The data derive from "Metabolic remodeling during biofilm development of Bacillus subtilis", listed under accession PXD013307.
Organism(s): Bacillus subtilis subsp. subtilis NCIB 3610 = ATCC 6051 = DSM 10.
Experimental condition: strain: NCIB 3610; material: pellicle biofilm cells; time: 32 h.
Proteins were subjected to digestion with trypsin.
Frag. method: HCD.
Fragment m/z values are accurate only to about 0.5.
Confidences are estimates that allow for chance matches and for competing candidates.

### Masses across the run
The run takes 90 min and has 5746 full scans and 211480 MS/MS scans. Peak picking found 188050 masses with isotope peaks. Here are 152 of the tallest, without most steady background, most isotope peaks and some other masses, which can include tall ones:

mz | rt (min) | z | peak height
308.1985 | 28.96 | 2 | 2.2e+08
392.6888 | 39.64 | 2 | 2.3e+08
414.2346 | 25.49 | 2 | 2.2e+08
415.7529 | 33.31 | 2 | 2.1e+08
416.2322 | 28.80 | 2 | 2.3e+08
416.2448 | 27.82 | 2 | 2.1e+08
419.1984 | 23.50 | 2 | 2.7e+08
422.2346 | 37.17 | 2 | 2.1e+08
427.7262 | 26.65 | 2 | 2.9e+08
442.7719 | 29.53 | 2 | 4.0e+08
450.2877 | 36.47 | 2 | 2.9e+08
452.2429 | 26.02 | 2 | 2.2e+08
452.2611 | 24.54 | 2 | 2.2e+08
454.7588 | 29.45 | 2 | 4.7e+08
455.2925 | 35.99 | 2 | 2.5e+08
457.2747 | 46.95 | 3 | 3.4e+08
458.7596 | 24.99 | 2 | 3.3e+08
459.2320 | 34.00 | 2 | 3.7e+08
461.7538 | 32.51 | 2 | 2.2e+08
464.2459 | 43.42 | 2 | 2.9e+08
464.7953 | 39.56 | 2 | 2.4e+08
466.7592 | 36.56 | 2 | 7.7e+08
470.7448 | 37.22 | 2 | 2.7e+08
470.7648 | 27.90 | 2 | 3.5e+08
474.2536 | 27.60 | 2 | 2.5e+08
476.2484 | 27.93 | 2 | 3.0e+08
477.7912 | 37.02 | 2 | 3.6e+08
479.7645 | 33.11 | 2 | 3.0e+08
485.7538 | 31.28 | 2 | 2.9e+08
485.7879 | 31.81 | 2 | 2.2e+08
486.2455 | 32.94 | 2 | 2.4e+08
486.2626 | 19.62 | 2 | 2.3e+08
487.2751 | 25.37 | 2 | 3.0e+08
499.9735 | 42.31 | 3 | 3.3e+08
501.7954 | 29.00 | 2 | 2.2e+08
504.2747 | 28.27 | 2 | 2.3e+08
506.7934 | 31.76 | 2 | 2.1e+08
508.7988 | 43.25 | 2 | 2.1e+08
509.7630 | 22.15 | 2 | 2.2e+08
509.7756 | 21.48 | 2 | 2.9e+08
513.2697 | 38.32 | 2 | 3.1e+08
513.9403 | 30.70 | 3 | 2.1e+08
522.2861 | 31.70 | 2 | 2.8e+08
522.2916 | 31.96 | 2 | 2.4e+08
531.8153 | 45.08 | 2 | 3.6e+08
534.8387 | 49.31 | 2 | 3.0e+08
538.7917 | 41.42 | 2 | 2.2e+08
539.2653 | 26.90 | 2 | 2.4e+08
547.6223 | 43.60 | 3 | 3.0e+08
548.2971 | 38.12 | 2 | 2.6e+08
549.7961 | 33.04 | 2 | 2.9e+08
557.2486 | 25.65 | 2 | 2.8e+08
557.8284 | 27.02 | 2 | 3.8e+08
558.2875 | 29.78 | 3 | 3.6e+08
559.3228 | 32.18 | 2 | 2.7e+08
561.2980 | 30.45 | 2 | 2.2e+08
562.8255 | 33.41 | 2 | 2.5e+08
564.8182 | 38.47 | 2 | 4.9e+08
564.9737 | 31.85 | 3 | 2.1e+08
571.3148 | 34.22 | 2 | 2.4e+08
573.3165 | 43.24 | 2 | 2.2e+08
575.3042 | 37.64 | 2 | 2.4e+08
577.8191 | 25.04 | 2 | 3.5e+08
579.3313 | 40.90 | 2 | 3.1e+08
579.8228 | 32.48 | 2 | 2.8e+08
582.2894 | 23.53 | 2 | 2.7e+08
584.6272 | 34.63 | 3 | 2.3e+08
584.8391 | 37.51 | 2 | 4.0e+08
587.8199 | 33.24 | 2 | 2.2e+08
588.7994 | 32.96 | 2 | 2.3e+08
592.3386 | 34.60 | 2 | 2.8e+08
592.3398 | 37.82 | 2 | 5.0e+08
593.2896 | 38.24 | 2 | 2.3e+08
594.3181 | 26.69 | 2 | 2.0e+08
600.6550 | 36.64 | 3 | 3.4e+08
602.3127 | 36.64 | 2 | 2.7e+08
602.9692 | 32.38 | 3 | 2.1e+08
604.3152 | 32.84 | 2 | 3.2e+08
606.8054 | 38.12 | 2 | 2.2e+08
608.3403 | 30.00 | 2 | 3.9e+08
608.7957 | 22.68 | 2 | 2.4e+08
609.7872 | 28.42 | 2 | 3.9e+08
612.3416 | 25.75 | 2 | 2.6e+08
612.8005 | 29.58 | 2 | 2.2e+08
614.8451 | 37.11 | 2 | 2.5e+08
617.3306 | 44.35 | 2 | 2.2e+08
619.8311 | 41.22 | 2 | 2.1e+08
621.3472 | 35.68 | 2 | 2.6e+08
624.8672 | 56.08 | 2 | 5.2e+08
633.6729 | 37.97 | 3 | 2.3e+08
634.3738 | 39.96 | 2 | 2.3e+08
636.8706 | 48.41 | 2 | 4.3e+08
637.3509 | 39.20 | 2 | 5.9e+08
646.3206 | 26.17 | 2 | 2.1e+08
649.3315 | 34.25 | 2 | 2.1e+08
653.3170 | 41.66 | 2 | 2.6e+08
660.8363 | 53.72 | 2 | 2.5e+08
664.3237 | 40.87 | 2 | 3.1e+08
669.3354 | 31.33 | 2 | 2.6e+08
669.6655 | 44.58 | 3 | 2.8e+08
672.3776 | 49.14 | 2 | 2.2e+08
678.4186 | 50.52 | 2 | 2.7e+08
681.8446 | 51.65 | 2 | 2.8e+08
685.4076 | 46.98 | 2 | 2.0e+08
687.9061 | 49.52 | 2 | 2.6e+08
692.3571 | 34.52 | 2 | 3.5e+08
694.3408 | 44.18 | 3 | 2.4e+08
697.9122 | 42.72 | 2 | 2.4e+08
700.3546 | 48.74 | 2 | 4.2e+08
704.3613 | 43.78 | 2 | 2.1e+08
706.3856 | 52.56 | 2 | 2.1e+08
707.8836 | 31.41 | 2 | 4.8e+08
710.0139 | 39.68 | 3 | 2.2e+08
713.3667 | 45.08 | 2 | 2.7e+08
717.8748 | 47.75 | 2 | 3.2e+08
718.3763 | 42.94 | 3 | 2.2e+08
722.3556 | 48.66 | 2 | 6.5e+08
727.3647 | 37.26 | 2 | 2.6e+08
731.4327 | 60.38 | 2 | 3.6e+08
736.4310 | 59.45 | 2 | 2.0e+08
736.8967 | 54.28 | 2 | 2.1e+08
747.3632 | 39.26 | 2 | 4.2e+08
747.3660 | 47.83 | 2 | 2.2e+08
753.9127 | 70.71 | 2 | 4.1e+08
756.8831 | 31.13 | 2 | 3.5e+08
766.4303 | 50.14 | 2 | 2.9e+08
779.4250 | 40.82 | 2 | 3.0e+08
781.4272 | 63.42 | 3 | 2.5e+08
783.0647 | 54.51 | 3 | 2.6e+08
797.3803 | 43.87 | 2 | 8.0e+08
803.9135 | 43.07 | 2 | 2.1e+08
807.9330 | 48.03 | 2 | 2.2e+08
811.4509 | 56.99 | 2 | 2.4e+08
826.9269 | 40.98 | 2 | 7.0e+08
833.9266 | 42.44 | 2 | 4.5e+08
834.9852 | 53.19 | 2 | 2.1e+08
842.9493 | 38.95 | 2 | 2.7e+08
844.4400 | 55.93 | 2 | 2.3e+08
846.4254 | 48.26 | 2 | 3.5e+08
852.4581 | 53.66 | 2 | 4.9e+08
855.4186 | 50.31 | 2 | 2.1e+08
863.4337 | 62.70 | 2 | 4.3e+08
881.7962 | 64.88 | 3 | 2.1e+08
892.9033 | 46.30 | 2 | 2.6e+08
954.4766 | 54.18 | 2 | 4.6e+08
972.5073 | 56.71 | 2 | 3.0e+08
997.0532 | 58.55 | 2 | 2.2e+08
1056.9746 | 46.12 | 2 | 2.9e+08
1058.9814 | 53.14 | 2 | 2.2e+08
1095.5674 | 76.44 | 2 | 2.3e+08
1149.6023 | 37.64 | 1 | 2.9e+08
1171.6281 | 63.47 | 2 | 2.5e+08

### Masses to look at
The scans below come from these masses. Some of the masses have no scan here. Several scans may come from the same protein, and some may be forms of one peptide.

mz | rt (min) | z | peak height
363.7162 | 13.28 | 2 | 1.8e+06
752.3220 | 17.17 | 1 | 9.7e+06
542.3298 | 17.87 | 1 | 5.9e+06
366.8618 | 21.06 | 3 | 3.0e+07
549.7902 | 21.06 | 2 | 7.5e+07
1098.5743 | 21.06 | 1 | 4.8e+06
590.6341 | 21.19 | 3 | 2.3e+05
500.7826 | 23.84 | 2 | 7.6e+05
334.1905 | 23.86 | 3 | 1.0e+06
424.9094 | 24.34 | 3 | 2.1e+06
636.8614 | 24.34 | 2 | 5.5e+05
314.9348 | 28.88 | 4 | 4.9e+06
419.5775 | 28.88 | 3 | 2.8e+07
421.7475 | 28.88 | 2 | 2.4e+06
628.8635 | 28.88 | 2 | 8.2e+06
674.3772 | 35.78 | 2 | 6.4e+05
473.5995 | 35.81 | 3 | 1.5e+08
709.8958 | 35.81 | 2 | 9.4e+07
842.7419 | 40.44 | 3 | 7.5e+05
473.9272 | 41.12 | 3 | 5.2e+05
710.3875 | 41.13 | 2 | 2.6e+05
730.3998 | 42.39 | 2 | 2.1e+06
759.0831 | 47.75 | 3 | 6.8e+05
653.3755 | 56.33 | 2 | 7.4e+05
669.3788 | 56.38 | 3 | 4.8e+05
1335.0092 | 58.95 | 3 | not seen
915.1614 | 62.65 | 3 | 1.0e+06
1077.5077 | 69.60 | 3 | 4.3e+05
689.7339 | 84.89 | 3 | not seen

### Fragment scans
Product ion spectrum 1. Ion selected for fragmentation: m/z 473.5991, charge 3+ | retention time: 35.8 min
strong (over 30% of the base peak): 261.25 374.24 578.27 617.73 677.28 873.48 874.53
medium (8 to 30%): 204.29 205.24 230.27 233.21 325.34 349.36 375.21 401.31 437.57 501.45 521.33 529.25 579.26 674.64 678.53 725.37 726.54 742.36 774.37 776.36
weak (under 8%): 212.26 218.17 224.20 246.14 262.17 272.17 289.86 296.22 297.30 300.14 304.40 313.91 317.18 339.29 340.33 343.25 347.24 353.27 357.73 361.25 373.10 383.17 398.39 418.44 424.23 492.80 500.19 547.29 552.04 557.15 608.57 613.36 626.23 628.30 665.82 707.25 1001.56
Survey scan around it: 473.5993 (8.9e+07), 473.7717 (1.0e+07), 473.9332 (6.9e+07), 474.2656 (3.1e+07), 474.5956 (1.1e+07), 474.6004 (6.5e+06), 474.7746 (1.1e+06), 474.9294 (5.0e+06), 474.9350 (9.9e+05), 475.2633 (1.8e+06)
Peak annotations: y2 (204.29), y3 or y5^2 (261.25), b3-NH3 (300.14), b3 (317.18), y7^2 (339.29), y4 (374.24), y4 iso1 (375.21), y9^2 (437.57), y10^2 (501.45), y5 (521.33), b5-NH3 (529.25), y11^2 (552.04), y6 (578.27), y6 iso1 (579.26), y12^2 (617.73), b6-NH3 (626.23), y13^2 (674.64), y7 (677.28), b7-NH3 (725.37), b7-NH3 iso1 (726.54), b7 (742.36), y8 (776.36), y9 (873.48), y9 iso1 (874.53), y10 (1001.56)
Rank 1: ANMTKPVVGFIGGK
Confidence: near certain, 99%

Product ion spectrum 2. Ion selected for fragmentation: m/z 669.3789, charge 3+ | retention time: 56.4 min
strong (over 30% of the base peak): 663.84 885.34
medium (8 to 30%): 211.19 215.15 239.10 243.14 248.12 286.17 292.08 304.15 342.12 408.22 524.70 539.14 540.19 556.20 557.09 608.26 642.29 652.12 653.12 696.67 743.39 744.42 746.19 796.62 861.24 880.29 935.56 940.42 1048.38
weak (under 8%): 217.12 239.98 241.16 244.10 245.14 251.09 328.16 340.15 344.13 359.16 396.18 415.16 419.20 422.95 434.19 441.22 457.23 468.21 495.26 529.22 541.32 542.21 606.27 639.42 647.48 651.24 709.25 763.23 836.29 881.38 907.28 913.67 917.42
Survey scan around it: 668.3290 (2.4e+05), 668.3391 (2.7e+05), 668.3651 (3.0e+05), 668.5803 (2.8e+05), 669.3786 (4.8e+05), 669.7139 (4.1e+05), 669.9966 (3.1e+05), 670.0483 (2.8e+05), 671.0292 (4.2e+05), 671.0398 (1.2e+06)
Peak annotations: y2 (248.12), b3 (286.17), y3-H2O (359.16), b4 (415.16), y4 (434.19), y13^2 (696.67), y7 (743.39), y7 iso1 (744.42), y14^2 (746.19), y15^2 (796.62), y16^2 (861.24), y8 or b17^2 (880.29), y17^2 (917.42)
Rank 1: TALETVDGLLLHPLVGETK
Confidence: near certain, 99%

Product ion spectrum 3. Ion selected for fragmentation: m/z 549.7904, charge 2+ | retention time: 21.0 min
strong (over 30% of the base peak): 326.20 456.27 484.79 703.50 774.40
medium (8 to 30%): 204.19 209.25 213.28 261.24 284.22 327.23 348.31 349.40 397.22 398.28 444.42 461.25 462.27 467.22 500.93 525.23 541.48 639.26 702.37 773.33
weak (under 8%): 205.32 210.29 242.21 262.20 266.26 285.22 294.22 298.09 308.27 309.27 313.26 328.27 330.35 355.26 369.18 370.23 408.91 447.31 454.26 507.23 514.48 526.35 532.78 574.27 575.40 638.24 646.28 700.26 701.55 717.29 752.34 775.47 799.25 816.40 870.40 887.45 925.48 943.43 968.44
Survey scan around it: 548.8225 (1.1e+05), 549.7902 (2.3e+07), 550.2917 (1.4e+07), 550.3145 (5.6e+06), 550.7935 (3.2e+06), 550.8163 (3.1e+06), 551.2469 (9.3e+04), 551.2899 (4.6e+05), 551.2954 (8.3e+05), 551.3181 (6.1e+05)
Peak annotations: y2 (204.19), y3 (261.24), a3 (298.09), b3-H2O (308.27), b3 (326.20), y4 (348.31), a4 (369.18), b4 (397.22), b5 (454.26), y5 (461.25), b6-H2O (507.23), b6 (525.23), y8 (702.37)
Rank 1: MGHAGAIISGGK
Confidence: near certain, 99%

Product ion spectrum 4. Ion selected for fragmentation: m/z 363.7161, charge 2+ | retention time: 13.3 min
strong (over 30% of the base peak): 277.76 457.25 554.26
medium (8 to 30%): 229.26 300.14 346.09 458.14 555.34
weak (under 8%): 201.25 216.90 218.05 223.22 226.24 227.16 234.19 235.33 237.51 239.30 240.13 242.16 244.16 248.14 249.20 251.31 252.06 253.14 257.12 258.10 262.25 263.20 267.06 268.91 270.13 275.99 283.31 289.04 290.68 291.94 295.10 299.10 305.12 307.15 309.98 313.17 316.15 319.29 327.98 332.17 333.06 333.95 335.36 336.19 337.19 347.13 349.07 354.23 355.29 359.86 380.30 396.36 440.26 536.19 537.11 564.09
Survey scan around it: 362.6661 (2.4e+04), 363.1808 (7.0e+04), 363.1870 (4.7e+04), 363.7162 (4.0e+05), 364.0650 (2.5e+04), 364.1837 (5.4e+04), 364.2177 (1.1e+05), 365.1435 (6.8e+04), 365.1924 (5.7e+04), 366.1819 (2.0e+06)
Peak annotations: y4^2 (229.26), b3-H2O (252.06), y5^2 (277.76), y4 (457.25), y4 iso1 (458.14), y5 (554.26), y5 iso1 (555.34)
Rank 1: TAPPGKR
Confidence: very likely, 90%

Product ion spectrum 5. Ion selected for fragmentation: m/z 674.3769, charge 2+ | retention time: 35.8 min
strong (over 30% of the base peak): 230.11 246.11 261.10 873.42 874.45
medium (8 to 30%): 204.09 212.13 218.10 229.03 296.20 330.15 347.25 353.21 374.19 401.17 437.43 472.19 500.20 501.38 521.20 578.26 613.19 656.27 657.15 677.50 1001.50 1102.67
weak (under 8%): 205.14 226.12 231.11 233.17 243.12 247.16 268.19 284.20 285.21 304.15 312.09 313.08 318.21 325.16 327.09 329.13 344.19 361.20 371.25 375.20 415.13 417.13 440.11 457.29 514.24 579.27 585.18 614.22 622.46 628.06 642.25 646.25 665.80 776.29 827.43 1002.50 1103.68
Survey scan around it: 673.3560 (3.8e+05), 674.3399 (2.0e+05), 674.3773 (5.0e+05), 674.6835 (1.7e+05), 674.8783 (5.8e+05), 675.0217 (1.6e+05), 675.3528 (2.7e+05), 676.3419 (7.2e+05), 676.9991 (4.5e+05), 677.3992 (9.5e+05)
Compared with scan 1, the neutral mass is about 71.04 Da lighter. Recurring here: that scan's y4, y5, y6, y7, y8, y9, y9^2 and y10. Shifted by that mass: scan 1's b3 to 246.11 (b2 here).
Peak annotations: y2 (204.09), a2 (218.10), b2-NH3 (229.03), y3-H2O (243.12), b2 (246.11), y3 (261.10), b3-H2O (329.13), b3-NH3 (330.15), b3 (347.25), y4 (374.19), y4 iso1 (375.20), y9^2 (437.43), b4-H2O (457.29), y5 (521.20), y6 (578.26), y6 iso1 (579.27), y7 (677.50), y8 (776.29), b8 (827.43), y9 (873.42), y9 iso1 (874.45), y10 (1001.50), y10 iso1 (1002.50), y11 (1102.67), y11 iso1 (1103.68)
Rank 1: NMTKPVVGFIGGK
Confidence: near certain, 99%

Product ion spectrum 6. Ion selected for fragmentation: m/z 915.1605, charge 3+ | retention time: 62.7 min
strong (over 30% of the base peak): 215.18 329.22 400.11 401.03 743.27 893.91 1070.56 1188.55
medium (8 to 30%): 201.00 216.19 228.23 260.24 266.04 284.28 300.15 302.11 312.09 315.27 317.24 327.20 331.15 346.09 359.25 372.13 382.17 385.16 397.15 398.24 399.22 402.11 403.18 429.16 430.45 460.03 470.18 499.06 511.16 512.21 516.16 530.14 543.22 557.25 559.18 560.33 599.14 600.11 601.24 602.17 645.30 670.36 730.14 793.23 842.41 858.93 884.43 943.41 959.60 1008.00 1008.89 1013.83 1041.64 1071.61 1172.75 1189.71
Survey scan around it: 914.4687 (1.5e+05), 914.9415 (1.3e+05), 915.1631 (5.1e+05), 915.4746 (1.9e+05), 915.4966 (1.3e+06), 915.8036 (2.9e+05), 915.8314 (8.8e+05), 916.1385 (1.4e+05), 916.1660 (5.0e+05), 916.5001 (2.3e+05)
Peak annotations: b2 (215.18), y2 (260.24), b3-NH3 (312.09), b3 (329.22), y3 (359.25), a4 (372.13), b4 (400.11), y4 (557.25), b6-H2O (599.14), y10^2 (601.24), y5 (670.36), y13^2 (743.27), y7 (884.43), y16^2 (893.91), y17^2 (943.41), y18^2 (1008.00), y9 (1070.56), y9 iso1 (1071.61), y21^2 (1172.75)
Rank 1: TLNAC[Carbamidomethyl]GIEVAETPSVMGETLIK[Butyryl]VLK
Confidence: likely, 80%
Not ruled out: another sequence or form - long shot, 20%

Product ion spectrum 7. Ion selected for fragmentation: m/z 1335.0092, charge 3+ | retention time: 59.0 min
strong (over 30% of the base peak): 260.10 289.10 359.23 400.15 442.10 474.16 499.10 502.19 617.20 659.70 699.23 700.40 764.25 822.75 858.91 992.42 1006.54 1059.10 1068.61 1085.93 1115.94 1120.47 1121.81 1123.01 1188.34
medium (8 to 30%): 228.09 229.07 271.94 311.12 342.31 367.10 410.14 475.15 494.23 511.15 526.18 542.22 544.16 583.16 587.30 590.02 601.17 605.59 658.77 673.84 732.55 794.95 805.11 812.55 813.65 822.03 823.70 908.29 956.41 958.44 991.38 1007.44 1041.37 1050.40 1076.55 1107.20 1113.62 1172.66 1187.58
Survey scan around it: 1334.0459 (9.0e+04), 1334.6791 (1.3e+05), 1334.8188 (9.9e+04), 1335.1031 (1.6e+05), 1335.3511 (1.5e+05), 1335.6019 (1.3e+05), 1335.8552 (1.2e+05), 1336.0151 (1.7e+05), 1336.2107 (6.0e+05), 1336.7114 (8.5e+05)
Peak annotations: b3-H2O (228.09), y2 (260.10), y3 or b4 (359.23), y4 (474.16), y4 iso1 (475.15), y5 (587.30), y17^2 (858.91), y9 (1006.54), y9 iso1 (1007.44), b10-H2O (1041.37), b21^2 (1059.10), b24^2 (1172.66), b11 (1187.58)
Rank 1: SGTLTYEAVHQLSEAGVGQSTAVGIGGDPVN[Deamidated]GTNFIDVLK
Confidence: toss-up, 45%
Not ruled out: SGTLTYEAVHQLSEAGVGQSTAVGIGGDPVNGTNFIDVLK selected as M+1 - long shot, 35%; another sequence or form - long shot, 20%

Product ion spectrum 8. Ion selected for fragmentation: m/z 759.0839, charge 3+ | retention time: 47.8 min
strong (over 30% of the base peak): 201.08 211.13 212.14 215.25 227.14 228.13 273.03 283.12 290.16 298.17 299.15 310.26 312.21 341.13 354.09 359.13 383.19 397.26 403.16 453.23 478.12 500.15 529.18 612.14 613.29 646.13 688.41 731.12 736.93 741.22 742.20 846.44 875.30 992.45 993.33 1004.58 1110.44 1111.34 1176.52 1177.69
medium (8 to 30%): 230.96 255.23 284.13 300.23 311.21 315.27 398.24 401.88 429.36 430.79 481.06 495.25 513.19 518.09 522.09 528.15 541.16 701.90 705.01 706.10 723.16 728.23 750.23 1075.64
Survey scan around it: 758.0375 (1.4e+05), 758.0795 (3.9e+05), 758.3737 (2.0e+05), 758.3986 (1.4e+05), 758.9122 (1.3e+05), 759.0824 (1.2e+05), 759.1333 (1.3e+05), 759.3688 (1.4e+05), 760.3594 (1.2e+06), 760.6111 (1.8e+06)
Peak annotations: b2 (227.14), b3 (298.17), y3 (359.13), y10^2 (529.18), y5-H2O (541.16), y8 (846.44), b8 (992.45), b8 iso1 (993.33)
Rank 1: LLARPDYYIGGPITVSSLPDK
Confidence: very likely, 90%

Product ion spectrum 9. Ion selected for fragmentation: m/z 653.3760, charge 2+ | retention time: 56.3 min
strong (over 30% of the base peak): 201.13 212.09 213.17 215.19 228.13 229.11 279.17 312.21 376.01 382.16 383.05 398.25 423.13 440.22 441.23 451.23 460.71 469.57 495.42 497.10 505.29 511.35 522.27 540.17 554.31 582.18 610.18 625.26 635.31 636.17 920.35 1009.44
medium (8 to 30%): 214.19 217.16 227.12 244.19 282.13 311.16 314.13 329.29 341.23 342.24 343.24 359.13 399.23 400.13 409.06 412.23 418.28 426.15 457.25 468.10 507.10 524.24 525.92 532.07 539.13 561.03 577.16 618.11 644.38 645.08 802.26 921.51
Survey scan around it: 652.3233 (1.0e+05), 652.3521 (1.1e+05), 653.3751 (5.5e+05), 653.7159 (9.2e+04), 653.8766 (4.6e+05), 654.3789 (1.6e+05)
Peak annotations: b2 (213.17), y2 (279.17), b3 (312.21), a4 (412.23), b4-NH3 (423.13), b4 (440.22), y4 (451.23), b5 (497.10), y6-H2O (577.16), b6 (610.18), p-H2O^2 (644.38)
Rank 1: VIVQGITGSTALF
Confidence: very likely, 95%

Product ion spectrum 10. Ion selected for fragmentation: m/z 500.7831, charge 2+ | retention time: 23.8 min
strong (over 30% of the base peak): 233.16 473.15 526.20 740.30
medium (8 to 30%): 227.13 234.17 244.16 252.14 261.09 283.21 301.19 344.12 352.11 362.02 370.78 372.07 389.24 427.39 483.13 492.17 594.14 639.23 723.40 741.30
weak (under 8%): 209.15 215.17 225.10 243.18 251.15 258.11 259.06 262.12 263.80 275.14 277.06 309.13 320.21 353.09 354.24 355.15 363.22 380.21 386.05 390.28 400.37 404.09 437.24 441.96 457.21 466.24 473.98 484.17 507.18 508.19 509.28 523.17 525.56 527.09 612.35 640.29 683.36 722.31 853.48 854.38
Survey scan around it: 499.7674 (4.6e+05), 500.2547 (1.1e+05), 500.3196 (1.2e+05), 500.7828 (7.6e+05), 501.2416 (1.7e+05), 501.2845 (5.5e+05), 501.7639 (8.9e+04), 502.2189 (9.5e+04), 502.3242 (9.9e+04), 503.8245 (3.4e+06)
Peak annotations: a2 (233.16), y3-NH3 (258.11), b2 (261.09), y3 (275.14), b3-H2O (344.12), b3 (362.02), y7^2 (370.78), y4-NH3 (372.07), y4 (389.24), y4 iso1 (390.28), y8^2 (427.39), b4-H2O (457.21), y5-H2O (508.19), y5 (526.20), y5 iso1 (527.09), b5 (612.35), y6 (639.23), y6 iso1 (640.29), y7-H2O (722.31), y7 (740.30), y7 iso1 (741.30), y8 (853.48), b8 (854.38)
Rank 1: FITLHNGAK
Confidence: near certain, 99%

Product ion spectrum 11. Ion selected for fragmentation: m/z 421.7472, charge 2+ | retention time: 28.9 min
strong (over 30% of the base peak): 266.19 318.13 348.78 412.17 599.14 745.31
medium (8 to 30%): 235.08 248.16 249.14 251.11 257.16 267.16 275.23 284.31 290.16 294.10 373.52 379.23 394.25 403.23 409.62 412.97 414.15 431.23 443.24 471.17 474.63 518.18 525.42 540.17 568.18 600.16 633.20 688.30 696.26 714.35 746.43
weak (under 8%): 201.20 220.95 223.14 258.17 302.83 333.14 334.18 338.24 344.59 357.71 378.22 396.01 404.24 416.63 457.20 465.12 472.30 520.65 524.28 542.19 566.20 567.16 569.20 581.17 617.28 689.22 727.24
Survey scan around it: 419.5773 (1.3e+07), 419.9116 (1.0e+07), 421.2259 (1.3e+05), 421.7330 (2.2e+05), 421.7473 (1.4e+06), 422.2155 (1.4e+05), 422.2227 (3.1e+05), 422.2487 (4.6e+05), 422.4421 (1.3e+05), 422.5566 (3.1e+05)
Peak annotations: y2-H2O (257.16), y2 (275.23), a3 (290.16), b3 (318.13), y5^2 (344.59), b6^2 (348.78), y3-H2O (394.25), y3 (412.17), b4 (431.23), a5 (540.17), b5 (568.18), b5 iso1 (569.20), y5 (688.30), y5 iso1 (689.22), b6 (696.26), y6 (745.31), y6 iso1 (746.43)
Rank 1: PGYIHKK
Confidence: near certain, 99%

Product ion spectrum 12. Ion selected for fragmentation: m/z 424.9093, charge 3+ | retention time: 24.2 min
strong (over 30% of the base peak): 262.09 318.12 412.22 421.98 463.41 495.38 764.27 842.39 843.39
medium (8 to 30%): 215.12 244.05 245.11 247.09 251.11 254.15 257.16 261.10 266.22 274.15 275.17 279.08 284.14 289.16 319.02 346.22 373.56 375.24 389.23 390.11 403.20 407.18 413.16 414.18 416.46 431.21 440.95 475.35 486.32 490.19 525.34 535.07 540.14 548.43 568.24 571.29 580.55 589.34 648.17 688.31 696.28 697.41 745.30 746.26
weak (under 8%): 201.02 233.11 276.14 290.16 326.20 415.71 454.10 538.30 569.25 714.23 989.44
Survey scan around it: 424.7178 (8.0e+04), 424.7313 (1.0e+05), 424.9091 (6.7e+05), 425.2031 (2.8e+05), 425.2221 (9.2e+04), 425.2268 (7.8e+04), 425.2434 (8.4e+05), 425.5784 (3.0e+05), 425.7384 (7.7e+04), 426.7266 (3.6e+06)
Against scan 11, the neutral mass is about 430.23 Da heavier. Recurring here: that scan's y2, y3, y5 and y6.
Peak annotations: y2-H2O (257.16), y2 (275.17), b3 (284.14), a4 (403.20), y3 (412.22), y7^2 (421.98), b4 (431.21), y8^2 (495.38), y4 (525.34), y10^2 (580.55), y5 (688.31), y6 (745.30), y7 (842.39), y7 iso1 (843.39), y8 (989.44)
Rank 1: IGIM[Oxidation]PGYIHKK
Confidence: near certain, 99%

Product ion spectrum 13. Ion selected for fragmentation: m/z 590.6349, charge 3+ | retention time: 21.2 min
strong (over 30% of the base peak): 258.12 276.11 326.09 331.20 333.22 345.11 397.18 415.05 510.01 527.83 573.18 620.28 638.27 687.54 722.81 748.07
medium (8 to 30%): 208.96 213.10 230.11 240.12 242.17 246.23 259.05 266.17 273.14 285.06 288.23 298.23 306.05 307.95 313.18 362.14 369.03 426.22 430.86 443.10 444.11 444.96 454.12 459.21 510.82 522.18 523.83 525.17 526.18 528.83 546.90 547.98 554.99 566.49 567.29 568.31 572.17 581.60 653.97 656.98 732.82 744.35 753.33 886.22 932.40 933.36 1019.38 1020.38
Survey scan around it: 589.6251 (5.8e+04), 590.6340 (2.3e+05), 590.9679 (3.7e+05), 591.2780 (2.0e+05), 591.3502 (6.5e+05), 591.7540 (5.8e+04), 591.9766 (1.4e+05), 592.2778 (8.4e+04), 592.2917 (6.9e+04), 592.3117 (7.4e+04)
Compared with scan 3, this peptide measures about 671.32 Da heavier. Recurring here: scan 3's b3, b4, b5 and b6. Shifted by that mass: that scan's y3 to 932.40 (y9 here), y4 to 1019.38 (y10 here).
Peak annotations: y2-H2O (258.12), y2 (276.11), b3 (326.09), b4 (397.18), b5 (454.12), y10^2 (510.01), b6 (525.17), y6 (620.28), b7 (638.27), y14^2 (687.54), y15^2 (722.81), b16^2 (748.07), y9 (932.40), y10 (1019.38)
Rank 1: MGHAGAIISGGK[Butyryl]GTADEK
Confidence: toss-up, 55%
Not ruled out: another sequence or form - toss-up, 45%

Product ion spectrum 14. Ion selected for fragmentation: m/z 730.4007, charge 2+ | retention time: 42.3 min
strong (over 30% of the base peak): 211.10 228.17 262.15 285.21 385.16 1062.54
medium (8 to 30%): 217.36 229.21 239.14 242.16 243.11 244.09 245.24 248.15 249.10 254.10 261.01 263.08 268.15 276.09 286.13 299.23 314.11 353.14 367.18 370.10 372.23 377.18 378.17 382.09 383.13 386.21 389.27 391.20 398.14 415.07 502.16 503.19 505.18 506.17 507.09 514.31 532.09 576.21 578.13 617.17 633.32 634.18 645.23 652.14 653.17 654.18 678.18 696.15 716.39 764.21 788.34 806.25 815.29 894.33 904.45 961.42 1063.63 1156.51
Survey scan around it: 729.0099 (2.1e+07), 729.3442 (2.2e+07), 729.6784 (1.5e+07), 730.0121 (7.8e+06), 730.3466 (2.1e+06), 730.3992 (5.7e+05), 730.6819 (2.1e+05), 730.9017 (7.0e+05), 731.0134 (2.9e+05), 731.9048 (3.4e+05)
Peak annotations: b2-NH3 (211.10), b2 (228.17), y2 (248.15), b3-NH3 (268.15), b3 (285.21), y3-H2O (367.18), y3 (385.16), b4 (398.14), y4-H2O (514.31), y4 or y10^2 (532.09), y5 (645.23), y6 (716.39), b9 (815.29), y8 (904.45), y9 (961.42), y10 (1062.54), y10 iso1 (1063.63)
Rank 1: VQGITGSTALFHTK
Confidence: near certain, 99%

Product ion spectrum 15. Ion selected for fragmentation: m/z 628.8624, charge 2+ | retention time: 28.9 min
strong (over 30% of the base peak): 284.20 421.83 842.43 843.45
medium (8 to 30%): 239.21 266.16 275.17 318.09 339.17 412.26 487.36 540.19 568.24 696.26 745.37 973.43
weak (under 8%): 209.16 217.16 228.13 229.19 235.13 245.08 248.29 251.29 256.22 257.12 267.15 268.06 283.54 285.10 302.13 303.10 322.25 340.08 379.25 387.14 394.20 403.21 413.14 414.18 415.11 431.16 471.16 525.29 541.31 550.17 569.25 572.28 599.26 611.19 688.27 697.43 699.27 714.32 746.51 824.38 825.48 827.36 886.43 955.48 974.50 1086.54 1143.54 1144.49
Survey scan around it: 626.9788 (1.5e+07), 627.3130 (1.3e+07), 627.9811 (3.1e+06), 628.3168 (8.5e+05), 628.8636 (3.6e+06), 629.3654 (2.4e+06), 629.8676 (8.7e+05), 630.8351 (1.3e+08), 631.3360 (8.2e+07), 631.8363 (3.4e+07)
Relative to scan 12, the neutral mass is about 16.00 Da lighter. Recurring here: that scan's b3, y2, y3, y4, y5, y6, y7 and y7^2. Moved by the same mass, divided by the ion's charge: scan 12's b4 to 415.11, y8 to 973.43, y8^2 to 487.36, y10^2 to 572.28.
Peak annotations: a3 (256.22), y2-H2O (257.12), b3-H2O (266.16), y2 (275.17), b3 (284.20), a4 (387.14), y3-H2O (394.20), y3 (412.26), y3 iso1 (413.14), b4 (415.11), y7^2 (421.83), y8^2 (487.36), y4 (525.29), b6 (569.25), y10^2 (572.28), y5 (688.27), b7-H2O (714.32), y6 (745.37), y6 iso1 (746.51), y7-H2O (824.38), b8-H2O (827.36), y7 (842.43), y7 iso1 (843.45), y8-H2O (955.48), y8 (973.43), y8 iso1 (974.50), y10 (1143.54), y10 iso1 (1144.49)
Rank 1: IGIMPGYIHKK
Confidence: near certain, 99%

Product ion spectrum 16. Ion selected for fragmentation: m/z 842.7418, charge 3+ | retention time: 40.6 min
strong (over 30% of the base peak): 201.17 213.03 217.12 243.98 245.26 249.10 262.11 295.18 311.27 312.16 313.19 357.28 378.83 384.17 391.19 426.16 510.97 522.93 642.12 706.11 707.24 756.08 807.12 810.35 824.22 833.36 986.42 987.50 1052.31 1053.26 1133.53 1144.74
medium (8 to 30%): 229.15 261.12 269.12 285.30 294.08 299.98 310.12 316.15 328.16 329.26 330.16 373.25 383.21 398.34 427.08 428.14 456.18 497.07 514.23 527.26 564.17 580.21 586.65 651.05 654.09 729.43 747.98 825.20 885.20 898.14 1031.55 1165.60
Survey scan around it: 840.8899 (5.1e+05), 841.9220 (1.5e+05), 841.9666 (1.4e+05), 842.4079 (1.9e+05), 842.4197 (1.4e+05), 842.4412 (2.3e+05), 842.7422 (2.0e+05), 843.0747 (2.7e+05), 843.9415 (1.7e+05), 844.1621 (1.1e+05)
Peak annotations: no ion series assigned
Rank 1: none found

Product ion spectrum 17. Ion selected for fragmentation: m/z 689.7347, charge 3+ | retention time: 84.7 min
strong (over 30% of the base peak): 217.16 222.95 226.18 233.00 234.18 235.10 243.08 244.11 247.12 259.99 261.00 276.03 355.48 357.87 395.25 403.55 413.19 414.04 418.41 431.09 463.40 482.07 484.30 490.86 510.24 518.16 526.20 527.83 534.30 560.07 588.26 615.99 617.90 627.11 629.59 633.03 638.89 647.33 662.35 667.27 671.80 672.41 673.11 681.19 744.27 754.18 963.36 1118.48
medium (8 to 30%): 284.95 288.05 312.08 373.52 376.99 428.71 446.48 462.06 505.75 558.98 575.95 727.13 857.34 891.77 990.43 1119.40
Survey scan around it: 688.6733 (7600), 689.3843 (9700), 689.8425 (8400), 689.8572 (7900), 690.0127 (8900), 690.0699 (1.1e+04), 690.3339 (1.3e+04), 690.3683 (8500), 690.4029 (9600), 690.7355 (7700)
Peak annotations: no ion series assigned
Rank 1: none found

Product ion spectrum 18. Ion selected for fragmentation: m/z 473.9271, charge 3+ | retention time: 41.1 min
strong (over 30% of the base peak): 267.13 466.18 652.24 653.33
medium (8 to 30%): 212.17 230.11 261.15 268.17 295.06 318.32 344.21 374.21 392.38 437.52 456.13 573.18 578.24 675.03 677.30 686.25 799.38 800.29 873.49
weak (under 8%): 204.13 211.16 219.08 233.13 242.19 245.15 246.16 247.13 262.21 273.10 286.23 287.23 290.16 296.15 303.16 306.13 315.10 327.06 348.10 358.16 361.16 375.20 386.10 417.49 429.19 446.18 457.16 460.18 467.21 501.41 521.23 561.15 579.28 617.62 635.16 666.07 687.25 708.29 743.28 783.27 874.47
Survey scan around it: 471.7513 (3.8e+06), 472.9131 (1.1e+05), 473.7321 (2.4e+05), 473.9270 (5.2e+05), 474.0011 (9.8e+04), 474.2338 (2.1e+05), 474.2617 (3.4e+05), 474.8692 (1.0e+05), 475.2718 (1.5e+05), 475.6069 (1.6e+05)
Relative to scan 1, the neutral mass is about 0.98 Da heavier. The peaks in common include that scan's y4, y5, y6, y7, y9, y9^2, y10^2 and y13^2.
Peak annotations: y2 (204.13), y3 (261.15), y4 (374.21), y9^2 (437.52), y10^2 (501.41), y5 (521.23), y6 (578.24), y6 iso1 (579.28), y13^2 (675.03), y7 (677.30), b7 (743.28), y9 (873.49), y9 iso1 (874.47)
Rank 1: AN[Deamidated]MTKPVVGFIGGK
Confidence: very likely, 95%

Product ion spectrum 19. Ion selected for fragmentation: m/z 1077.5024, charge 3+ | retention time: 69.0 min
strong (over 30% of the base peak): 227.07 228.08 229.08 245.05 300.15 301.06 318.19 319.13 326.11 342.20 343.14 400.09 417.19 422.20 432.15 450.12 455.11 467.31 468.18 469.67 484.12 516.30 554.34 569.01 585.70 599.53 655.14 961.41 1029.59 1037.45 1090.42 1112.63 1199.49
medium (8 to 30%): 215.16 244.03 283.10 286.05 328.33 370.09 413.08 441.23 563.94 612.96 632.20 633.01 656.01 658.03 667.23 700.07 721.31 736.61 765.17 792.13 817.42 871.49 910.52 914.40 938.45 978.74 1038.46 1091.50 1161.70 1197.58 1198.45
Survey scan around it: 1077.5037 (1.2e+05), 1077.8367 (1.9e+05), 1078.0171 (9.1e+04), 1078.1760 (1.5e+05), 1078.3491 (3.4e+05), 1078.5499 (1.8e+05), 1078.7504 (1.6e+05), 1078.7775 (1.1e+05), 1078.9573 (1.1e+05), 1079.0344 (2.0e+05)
Peak annotations: y3 (432.15), y5 (632.20), b16^2 (871.49), y8 (961.41), y9 (1090.42), y9 iso1 (1091.50), y22-H2O^2 or y10 (1161.70)
Rank 1: AFN[Deamidated]EDPDTHAVIMIGEIGGTAEEEAAEWVK
Confidence: toss-up, 45%
Not ruled out: AFNEDPDTHAVIMIGEIGGTAEEEAAEWVK selected as M+1 - long shot, 15%; another sequence or form - toss-up, 40%

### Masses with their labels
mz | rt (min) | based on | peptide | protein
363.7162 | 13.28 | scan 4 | TAPPGKR | sucD
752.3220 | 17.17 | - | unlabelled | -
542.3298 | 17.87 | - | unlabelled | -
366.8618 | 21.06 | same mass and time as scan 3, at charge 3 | MGHAGAIISGGK | sucD
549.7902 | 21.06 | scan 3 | MGHAGAIISGGK | sucD
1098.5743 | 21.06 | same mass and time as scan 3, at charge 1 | MGHAGAIISGGK | sucD
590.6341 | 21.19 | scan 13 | MGHAGAIISGGK[Butyryl]GTADEK (uncertain) | sucD, if the peptide is right
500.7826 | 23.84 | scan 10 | FITLHNGAK | yokH
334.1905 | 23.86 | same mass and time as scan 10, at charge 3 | FITLHNGAK | yokH
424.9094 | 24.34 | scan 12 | IGIM[Oxidation]PGYIHKK | sucD
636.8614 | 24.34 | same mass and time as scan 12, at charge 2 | IGIM[Oxidation]PGYIHKK | sucD
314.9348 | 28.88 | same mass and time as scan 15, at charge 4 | IGIMPGYIHKK | sucD
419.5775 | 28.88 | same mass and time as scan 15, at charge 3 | IGIMPGYIHKK | sucD
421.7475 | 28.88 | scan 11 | PGYIHKK | sucD
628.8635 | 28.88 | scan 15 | IGIMPGYIHKK | sucD
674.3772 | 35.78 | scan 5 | NMTKPVVGFIGGK | sucD
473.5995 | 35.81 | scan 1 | ANMTKPVVGFIGGK | sucD
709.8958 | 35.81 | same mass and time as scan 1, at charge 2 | ANMTKPVVGFIGGK | sucD
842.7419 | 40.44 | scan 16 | unlabelled | -
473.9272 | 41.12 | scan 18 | AN[Deamidated]MTKPVVGFIGGK | sucD
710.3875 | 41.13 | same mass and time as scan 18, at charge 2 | AN[Deamidated]MTKPVVGFIGGK | sucD
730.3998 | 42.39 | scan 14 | VQGITGSTALFHTK | sucD
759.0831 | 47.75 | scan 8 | LLARPDYYIGGPITVSSLPDK | yitA
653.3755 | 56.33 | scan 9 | VIVQGITGSTALF | sucD
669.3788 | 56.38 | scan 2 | TALETVDGLLLHPLVGETK | yitA
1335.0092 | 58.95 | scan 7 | SGTLTYEAVHQLSEAGVGQSTAVGIGGDPVN[Deamidated]GTNFIDVLK (modification uncertain) | sucD
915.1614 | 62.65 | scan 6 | TLNAC[Carbamidomethyl]GIEVAETPSVMGETLIK[Butyryl]VLK (uncertain) | sucD, if the peptide is right
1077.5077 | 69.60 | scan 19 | AFN[Deamidated]EDPDTHAVIMIGEIGGTAEEEAAEWVK (only a guess) | sucD, if the peptide is right
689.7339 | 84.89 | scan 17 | unlabelled | -

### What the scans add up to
- Scans 1, 3, 4, 5, 7, 9, 11, 12, 14, 15 and 18: 9 peptides of Succinate--CoA ligase [ADP-forming] subunit alpha (sucD, P80865). These scans cover residues 11-26, 135-145, 154-193 and 224-256 of its 300 residues. Scans 6, 13 and 19 may belong here too.
- Scans 2 and 8: 2 peptides of Probable sulfate adenylyltransferase (yitA, O06736). These scans cover residues 138-158 and 201-219 of its 389 residues.